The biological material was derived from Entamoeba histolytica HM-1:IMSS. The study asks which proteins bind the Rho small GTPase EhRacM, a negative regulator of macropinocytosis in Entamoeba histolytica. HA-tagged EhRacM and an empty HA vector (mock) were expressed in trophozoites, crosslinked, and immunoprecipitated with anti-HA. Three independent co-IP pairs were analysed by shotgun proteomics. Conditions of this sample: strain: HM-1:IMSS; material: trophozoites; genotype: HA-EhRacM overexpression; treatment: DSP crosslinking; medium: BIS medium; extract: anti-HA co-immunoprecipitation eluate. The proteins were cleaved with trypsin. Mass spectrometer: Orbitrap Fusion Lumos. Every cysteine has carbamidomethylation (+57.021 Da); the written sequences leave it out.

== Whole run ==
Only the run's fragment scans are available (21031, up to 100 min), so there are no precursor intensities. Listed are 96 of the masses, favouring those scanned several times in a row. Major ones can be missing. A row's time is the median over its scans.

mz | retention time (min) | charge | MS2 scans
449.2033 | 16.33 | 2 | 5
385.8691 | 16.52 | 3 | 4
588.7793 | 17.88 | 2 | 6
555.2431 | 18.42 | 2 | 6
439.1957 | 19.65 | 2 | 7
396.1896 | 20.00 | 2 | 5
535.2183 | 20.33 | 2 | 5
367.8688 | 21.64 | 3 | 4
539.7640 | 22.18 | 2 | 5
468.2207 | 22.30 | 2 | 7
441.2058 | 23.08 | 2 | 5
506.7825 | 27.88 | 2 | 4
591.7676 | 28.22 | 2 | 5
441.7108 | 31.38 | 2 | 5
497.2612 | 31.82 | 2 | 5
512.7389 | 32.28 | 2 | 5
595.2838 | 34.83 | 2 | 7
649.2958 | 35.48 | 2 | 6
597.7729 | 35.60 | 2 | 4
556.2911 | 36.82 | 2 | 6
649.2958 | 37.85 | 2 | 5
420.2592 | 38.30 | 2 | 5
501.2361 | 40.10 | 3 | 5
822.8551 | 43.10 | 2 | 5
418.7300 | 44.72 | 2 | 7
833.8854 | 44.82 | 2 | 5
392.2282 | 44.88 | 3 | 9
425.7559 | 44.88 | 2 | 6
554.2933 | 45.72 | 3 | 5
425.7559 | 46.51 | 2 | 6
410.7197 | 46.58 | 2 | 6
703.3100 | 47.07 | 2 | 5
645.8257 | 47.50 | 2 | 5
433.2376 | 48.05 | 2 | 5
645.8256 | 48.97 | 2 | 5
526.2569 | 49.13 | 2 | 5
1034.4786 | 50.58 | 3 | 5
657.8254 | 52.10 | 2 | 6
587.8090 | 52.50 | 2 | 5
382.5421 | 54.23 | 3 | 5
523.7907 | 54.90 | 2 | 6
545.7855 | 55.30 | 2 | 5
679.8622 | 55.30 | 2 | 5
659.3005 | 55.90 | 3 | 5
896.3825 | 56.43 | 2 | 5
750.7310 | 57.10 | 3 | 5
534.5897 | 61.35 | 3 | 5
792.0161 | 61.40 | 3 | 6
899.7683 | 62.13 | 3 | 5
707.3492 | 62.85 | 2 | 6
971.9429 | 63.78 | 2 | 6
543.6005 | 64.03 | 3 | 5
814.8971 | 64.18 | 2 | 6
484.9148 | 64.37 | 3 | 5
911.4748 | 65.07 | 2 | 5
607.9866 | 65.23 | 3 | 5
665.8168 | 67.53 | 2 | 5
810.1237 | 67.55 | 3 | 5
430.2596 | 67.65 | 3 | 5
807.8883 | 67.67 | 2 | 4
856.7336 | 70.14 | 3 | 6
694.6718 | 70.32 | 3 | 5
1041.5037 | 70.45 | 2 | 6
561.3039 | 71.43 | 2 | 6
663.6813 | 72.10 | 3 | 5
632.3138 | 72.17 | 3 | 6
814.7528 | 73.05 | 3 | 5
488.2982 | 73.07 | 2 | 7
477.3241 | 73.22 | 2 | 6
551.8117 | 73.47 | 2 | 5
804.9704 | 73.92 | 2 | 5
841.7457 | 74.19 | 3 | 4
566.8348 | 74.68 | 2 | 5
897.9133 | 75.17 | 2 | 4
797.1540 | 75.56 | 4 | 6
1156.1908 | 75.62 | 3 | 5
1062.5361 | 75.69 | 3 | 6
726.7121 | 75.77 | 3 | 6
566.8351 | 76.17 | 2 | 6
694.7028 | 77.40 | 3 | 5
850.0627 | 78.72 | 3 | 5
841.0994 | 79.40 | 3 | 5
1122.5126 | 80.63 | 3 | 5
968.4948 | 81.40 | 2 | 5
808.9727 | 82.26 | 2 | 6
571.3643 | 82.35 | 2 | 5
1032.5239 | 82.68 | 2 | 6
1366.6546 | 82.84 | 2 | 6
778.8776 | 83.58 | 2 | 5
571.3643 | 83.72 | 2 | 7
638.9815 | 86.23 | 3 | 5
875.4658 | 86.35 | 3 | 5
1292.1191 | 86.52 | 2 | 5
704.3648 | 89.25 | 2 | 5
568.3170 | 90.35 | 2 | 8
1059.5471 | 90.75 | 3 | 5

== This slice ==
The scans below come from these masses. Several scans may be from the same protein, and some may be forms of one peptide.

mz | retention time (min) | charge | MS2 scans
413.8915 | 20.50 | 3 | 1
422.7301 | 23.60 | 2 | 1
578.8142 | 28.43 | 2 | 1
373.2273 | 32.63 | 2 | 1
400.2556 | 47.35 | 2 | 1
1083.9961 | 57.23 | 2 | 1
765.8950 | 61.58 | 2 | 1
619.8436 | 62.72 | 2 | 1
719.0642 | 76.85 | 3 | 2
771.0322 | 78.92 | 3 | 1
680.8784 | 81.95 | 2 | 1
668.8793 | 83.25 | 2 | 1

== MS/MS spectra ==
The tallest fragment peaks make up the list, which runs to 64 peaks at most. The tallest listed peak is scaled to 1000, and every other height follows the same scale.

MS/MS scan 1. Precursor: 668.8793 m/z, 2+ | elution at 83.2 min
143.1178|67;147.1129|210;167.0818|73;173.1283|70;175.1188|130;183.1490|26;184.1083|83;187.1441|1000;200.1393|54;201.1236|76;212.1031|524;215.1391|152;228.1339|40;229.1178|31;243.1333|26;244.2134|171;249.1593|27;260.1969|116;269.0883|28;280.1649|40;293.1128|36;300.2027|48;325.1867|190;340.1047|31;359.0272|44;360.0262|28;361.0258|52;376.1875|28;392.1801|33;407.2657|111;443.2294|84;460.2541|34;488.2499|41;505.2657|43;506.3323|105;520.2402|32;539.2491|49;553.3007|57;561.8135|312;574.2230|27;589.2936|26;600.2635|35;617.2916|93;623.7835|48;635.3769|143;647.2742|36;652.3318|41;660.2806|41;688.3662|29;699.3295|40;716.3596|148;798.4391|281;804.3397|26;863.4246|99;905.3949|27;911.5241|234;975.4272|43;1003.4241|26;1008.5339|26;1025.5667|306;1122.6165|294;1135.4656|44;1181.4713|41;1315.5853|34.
Annotated peaks:
147.1129,y1
184.1083,PN-CO internal
187.1441,a2
200.1393,NL-CO internal
201.1236,EV-CO internal
212.1031,PN internal
215.1391,b2
228.1339,NL internal
229.1178,EV internal
260.1969,y2
293.1128,YE internal
325.1867,LPN internal
376.1875,EVF internal
392.1801,YEV internal
407.2657,y3
488.2499,PNLY internal
505.2657,LYEV internal
506.3323,y4
520.2402,NLYE internal
539.2491,YEVF internal
553.3007,y9-NH3 2+
561.8135,y9 2+
617.2916,PNLYE internal
635.3769,y5
716.3596,PNLYEV internal
798.4391,y6
911.5241,y7
1008.5339,y8-NH3
1025.5667,y8
1122.6165,y9
First choice: TLPNLYEVFIK - 99%

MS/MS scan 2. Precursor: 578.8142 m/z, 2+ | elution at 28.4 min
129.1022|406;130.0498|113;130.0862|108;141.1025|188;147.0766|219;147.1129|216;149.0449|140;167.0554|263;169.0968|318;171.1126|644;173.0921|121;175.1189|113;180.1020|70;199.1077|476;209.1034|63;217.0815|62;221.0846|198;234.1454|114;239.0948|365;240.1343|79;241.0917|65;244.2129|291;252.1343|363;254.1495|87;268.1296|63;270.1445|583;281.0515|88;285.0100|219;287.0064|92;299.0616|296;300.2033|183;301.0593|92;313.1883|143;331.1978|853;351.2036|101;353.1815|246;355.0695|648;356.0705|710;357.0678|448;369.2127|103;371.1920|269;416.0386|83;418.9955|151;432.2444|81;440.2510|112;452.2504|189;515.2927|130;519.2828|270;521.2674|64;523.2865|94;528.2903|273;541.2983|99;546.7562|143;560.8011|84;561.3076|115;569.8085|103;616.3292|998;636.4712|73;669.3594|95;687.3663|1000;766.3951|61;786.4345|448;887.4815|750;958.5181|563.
Annotated peaks:
129.1022,y1-H2O
130.0862,y1-NH3
141.1025,PA-CO internal
147.1129,y1
169.0968,PA internal
171.1126,a2
173.0921,AT internal
199.1077,b2
234.1454,y2
252.1343,b3-H2O
270.1445,b3
313.1883,y3-H2O
331.1978,y3
353.1815,b4-H2O
369.2127,PATV internal
371.1920,b4
432.2444,y4
440.2510,PATVA internal
452.2504,b5-H2O
523.2865,b6-H2O
528.2903,y11 2+
541.2983,b6
569.8085,prec-H2O 2+
616.3292,y6
669.3594,y7-H2O
687.3663,y7
786.4345,y8
887.4815,y9
958.5181,y10
First choice: TPATVAPSTPSK - 99%

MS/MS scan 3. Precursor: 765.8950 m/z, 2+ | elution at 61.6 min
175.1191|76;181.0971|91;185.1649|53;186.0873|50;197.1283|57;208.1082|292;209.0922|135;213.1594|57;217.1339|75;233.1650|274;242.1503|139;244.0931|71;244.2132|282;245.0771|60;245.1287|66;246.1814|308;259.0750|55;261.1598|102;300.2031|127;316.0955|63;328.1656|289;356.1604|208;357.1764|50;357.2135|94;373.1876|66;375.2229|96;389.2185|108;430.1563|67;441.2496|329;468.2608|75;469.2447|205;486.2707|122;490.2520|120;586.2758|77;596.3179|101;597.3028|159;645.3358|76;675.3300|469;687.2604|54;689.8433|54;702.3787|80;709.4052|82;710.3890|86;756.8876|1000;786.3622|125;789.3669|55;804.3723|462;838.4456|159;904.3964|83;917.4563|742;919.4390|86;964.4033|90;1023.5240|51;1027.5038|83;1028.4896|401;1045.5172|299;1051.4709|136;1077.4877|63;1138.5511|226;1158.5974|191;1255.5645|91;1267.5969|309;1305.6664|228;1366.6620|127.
Annotated peaks:
186.0873,GQ internal
208.1082,b2-H2O
209.0922,b2-NH3
217.1339,PF-CO internal
233.1650,FL-CO internal
242.1503,LQ internal
244.0931,QD internal
245.0771,DE internal
245.1287,PF internal
246.1814,y2
261.1598,FL internal
356.1604,b3-NH3
357.2135,y3-H2O
373.1876,b3
375.2229,y3
389.2185,FLQ internal
430.1563,EGQD internal
468.2608,b4-H2O
469.2447,b4-NH3
486.2707,b4
490.2520,y4
596.3179,b5-H2O
597.3028,b5-NH3
675.3300,y6
709.4052,b6-H2O
710.3890,b6-NH3
756.8876,prec-H2O 2+
786.3622,y7-H2O
804.3723,y7
838.4456,b7-H2O
917.4563,y8
1023.5240,b9-H2O
1027.5038,y9-H2O
1028.4896,y9-NH3
1045.5172,y9
1138.5511,b10-H2O
1158.5974,y10
1267.5969,b11-H2O
1305.6664,y11
1366.6620,b12-H2O
First choice: QPFLQLEGQDEVK - 99%

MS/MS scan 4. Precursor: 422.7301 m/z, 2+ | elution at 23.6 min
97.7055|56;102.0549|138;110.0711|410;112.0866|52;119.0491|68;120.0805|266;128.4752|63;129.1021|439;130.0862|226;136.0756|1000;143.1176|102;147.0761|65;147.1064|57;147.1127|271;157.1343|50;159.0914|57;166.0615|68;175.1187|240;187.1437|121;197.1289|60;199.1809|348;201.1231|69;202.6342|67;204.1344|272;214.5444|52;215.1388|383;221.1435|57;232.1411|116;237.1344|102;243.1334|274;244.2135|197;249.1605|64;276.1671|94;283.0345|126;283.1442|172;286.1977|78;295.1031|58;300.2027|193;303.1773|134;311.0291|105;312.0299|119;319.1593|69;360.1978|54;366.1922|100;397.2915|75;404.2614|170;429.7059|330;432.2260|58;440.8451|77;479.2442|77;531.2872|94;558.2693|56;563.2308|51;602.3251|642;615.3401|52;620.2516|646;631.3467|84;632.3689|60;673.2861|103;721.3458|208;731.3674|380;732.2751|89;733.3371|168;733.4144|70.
Annotated peaks:
102.0549,imm E
112.0866,imm R-NH3
175.1187,y1
215.1388,a2
243.1334,b2
303.1773,y2
531.2872,y4
602.3251,y5
731.3674,y6
First choice: IEAVEQR - 99%

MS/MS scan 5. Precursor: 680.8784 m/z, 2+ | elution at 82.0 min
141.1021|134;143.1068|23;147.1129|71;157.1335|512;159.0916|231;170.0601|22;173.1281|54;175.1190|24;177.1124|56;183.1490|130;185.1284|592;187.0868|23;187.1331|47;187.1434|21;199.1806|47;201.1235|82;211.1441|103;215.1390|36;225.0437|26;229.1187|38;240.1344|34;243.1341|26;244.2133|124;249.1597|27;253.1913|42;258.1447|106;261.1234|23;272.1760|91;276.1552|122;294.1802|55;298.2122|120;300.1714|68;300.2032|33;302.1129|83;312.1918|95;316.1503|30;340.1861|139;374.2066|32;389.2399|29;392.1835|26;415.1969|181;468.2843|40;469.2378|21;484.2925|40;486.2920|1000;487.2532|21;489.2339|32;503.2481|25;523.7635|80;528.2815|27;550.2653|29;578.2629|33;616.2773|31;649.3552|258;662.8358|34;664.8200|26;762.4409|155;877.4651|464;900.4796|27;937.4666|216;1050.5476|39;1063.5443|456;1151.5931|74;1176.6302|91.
Annotated peaks:
147.1129,y1
157.1335,a2
159.0916,imm W
183.1490,PI-CO internal
185.1284,b2
201.1235,DL-CO internal
211.1441,PI internal
215.1390,IE-CO internal
229.1187,DL internal
243.1341,IE internal
258.1447,y2-H2O
261.1234,YP internal
272.1760,IW-CO internal
276.1552,y2
298.2122,b3
300.1714,IW internal
302.1129,WD internal
340.1861,PIE internal
374.2066,LYP internal
389.2399,y3
392.1835,DLY internal
415.1969,IWD internal
468.2843,y4-H2O
484.2925,b4
486.2920,y4
489.2339,DLYP internal
503.2481,YPIE internal
523.7635,y8-NH3 2+
528.2815,LIWD internal
578.2629,WDLY internal
649.3552,y5
762.4409,y6
877.4651,y7
1063.5443,y8
1176.6302,y9
First choice: ALIWDLYPIEK - 99%

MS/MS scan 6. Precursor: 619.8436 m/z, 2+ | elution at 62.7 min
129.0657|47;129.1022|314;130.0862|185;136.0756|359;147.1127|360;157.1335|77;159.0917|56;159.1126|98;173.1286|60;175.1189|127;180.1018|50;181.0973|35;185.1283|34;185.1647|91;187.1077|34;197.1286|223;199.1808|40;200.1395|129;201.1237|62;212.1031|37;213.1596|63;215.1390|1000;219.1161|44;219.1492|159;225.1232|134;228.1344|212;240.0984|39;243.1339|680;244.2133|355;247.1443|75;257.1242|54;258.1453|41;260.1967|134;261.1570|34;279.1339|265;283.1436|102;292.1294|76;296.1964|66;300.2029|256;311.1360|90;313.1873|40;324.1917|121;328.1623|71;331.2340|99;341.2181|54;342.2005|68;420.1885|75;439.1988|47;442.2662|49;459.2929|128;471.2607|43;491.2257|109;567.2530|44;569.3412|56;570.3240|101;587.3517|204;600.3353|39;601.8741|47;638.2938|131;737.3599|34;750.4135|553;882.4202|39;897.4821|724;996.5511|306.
Annotated peaks:
129.1022,y1-H2O
130.0862,y1-NH3
136.0756,imm Y
147.1127,y1
157.1335,AI-CO internal
185.1283,AI internal
185.1647,LV-CO internal
213.1596,LV internal
215.1390,a2
219.1492,VF-CO internal
225.1232,b2-H2O
243.1339,b2
247.1443,VF internal
257.1242,QQ internal
260.1967,y2
292.1294,YQ internal
313.1873,QAI internal
324.1917,b3-H2O
328.1623,QQA internal
331.2340,y3
342.2005,b3
420.1885,YQQ internal
439.1988,FYQ internal
442.2662,y4-NH3
459.2929,y4
471.2607,b4-H2O
491.2257,YQQA internal
567.2530,FYQQ internal
570.3240,y5-NH3
587.3517,y5
750.4135,y6
897.4821,y7
996.5511,y8
First choice: ELVFYQQAIK - 99%

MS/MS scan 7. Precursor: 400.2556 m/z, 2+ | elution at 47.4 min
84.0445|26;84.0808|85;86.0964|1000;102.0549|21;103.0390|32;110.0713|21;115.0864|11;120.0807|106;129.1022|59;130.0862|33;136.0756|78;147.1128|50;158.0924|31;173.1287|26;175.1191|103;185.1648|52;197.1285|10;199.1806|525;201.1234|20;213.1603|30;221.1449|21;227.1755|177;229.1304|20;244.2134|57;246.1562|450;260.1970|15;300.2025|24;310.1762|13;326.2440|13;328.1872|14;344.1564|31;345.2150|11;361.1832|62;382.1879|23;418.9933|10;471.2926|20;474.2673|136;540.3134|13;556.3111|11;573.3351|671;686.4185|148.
Annotated peaks:
86.0964,imm L/I
158.0924,y1-NH3
175.1191,y1
185.1648,IV-CO internal
199.1806,a2
213.1603,IV internal
227.1755,b2
229.1304,y2-NH3
246.1562,y2
326.2440,b3
328.1872,VID internal
344.1564,y3-NH3
361.1832,y3
474.2673,y4
556.3111,y5-NH3
573.3351,y5
686.4185,y6
First choice: IIVIDAR - 99%

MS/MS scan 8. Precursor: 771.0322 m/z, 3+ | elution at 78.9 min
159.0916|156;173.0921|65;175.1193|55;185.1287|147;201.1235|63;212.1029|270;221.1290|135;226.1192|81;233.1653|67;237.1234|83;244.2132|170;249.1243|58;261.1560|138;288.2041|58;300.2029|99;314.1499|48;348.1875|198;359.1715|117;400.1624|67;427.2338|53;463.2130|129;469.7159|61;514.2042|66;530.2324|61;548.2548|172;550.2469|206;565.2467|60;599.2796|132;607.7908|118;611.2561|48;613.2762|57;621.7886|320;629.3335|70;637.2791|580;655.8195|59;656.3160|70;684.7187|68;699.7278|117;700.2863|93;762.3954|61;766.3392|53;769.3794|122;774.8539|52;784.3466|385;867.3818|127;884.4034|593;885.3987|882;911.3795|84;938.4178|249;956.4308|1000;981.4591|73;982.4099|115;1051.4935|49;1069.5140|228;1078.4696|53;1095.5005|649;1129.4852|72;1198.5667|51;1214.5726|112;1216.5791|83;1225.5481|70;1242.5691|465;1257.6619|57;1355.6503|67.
Annotated peaks:
159.0916,imm W
173.0921,AT internal
185.1287,b2
212.1029,PN internal
221.1290,TF-CO internal
249.1243,TF internal
261.1560,y2
348.1875,y3
359.1715,PNF internal
400.1624,HFD internal
463.2130,y4
469.7159,y9-H2O 2+
514.2042,NHFD internal
548.2548,b9 2+
550.2469,y5
613.2762,b10-NH3 2+
621.7886,b10 2+
637.2791,y6
766.3392,y7-H2O
769.3794,b6
784.3466,y7
867.3818,b7-NH3
884.4034,b7
885.3987,y8
938.4178,y9-H2O
956.4308,y9
981.4591,b8
1069.5140,y10
1078.4696,b9-NH3
1095.5005,b9
1198.5667,y11-H2O
1214.5726,a10
1216.5791,y11
1225.5481,b10-NH3
1242.5691,b10
1355.6503,b11
First choice: LAWNHFDPNFIATFSSDSNK - 99%

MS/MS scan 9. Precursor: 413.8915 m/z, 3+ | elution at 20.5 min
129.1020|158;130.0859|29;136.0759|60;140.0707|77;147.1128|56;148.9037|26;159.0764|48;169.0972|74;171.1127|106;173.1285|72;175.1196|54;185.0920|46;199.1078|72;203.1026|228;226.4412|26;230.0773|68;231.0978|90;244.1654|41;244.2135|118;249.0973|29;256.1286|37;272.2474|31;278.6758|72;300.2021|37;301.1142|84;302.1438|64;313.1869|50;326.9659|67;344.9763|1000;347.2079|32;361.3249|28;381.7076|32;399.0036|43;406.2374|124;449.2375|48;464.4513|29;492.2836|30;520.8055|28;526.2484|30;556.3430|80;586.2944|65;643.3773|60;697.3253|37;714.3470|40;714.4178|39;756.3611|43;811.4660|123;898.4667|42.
Annotated peaks:
129.1020,y1-H2O
130.0859,y1-NH3
147.1128,y1
203.1026,a2
231.0978,b2
244.1654,y2
256.1286,PAS internal
278.6758,y5 2+
313.1869,y6-H2O 2+
406.2374,y8 2+
526.2484,b5
556.3430,y5
643.3773,y6
714.4178,y7
811.4660,y8
First choice: TEPTPASPSKPK - 99%

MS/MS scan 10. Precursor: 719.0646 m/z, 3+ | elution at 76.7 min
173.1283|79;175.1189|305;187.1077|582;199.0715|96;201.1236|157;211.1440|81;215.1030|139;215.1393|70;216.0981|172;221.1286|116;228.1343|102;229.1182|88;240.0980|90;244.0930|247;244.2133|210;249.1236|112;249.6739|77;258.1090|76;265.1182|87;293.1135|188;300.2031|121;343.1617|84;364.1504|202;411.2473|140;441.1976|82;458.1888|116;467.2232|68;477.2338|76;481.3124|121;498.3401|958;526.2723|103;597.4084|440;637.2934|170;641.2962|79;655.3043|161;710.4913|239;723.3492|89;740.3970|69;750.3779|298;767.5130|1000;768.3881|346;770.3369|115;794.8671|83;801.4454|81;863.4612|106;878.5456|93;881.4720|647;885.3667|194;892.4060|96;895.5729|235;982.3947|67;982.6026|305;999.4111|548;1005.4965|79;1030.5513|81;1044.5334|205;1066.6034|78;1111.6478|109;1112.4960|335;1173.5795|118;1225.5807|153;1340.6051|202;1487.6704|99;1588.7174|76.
Annotated peaks:
173.1283,a2
175.1189,y1
201.1236,b2
211.1440,PL internal
215.1393,TI internal
216.0981,SQ internal
249.6739,y4 2+
265.1182,YE-CO internal
293.1135,YE internal
467.2232,b4
481.3124,y4-NH3
498.3401,y4
597.4084,y5
637.2934,b6-H2O
655.3043,b6
710.4913,y6
723.3492,b13 2+
740.3970,a7
750.3779,b7-H2O
767.5130,y7
768.3881,b7
863.4612,b8-H2O
878.5456,y8-NH3
881.4720,b8
895.5729,y8
982.6026,y9
1044.5334,b9
1111.6478,y10
1173.5795,b10
First choice: SLEHSTILYESQGLVPLLR - 99%

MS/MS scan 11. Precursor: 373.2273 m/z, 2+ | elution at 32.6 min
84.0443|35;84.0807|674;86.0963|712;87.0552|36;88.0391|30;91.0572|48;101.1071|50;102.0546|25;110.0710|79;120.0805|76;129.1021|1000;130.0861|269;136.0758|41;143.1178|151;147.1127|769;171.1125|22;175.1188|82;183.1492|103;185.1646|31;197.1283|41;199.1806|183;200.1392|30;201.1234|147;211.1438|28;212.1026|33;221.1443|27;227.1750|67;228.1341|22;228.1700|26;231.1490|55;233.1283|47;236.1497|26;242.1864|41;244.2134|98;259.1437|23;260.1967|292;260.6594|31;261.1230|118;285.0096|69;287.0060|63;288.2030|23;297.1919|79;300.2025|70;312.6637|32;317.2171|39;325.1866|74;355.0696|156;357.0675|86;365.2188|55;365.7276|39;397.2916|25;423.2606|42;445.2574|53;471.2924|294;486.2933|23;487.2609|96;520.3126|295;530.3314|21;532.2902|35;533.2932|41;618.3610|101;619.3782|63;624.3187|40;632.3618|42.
Annotated peaks:
84.0807,imm K-NH3
86.0963,imm L/I
88.0391,imm D
101.1071,imm K
129.1021,y1-H2O
130.0861,y1-NH3
147.1127,y1
201.1234,b2
242.1864,y2-H2O
260.1967,y2
First choice: SIGDILK - 35%; IVADSIK - 30%
The fragments do not clearly separate these candidates.

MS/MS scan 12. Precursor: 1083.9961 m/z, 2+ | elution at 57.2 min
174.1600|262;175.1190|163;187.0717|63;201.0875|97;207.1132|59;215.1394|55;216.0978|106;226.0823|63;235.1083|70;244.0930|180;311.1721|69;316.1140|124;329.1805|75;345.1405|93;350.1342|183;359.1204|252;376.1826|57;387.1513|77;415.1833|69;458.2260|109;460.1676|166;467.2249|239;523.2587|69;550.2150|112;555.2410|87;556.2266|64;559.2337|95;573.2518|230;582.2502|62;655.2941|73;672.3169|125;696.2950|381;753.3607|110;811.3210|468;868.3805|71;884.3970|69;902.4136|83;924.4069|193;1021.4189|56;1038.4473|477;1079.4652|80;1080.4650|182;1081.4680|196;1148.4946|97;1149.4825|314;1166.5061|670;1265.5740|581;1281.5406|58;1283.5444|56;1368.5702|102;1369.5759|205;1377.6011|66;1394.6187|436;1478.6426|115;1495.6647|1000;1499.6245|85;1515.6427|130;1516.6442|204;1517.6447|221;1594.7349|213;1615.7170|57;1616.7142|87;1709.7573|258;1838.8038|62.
Annotated peaks:
175.1190,y1
215.1394,b2
216.0978,TN internal
226.0823,NE-H2O internal
244.0930,NE internal
311.1721,b3-H2O
329.1805,b3
345.1405,TNE internal
359.1204,NED internal
458.2260,b4
460.1676,TNED internal
467.2249,y3
555.2410,b5-H2O
556.2266,b5-NH3
573.2518,b5
582.2502,y4
655.2941,b6-NH3
672.3169,b6
696.2950,y5
811.3210,y6
884.3970,b8-H2O
902.4136,b8
924.4069,y7
1021.4189,y8-NH3
1038.4473,y8
1148.4946,y9-H2O
1149.4825,y9-NH3
1166.5061,y9
1265.5740,y10
1377.6011,y11-NH3
1394.6187,y11
1478.6426,y12-NH3
1495.6647,y12
1594.7349,y13
1709.7573,y14
1838.8038,y15
First choice: LTNEDVTEVQNIDNDYER - 99%

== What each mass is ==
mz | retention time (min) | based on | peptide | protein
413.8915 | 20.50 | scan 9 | TEPTPASPSKPK | LIM zinc finger domain containing protein (C4LU80)
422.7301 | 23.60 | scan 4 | IEAVEQR | rRNA processing protein, putative (B1N2M7)
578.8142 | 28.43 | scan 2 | TPATVAPSTPSK | LIM zinc finger domain containing protein (C4LU80)
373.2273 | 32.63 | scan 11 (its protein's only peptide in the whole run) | SIGDILK (only a guess) | Uncharacterized protein (C4LZE0), if the peptide is right (rests on one peptide)
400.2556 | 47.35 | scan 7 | IIVIDAR | WD repeat protein (C4LZR0)
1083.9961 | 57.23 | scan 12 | LTNEDVTEVQNIDNDYER | rRNA processing protein, putative (B1N2M7)
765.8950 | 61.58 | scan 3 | QPFLQLEGQDEVK | LIM zinc finger domain containing protein (C4LU80)
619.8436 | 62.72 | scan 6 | ELVFYQQAIK | rRNA processing protein, putative (B1N2M7)
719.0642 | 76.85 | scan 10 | SLEHSTILYESQGLVPLLR | WD repeat protein (C4LZR0)
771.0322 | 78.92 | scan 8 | LAWNHFDPNFIATFSSDSNK | WD repeat protein (C4LZR0)
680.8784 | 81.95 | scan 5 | ALIWDLYPIEK | WD repeat protein (C4LZR0)
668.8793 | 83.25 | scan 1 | TLPNLYEVFIK | LIM zinc finger domain containing protein (C4LU80)

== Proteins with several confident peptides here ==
- Scans 1, 2, 3 and 9: 4 peptides of LIM zinc finger domain containing protein (EHI_110280, C4LU80). These scans cover residues 22-32, 74-86 and 117-140 of its 301 residues.
- Scans 4, 6 and 12: 3 peptides of rRNA processing protein, putative (EHI_055830, B1N2M7). These scans cover residues 43-70 and 117-123 of its 208 residues.
- Scans 5, 7, 8 and 10: 4 peptides of WD repeat protein (EHI_038880, C4LZR0). These scans cover residues 188-233 and 271-281 of its 322 residues.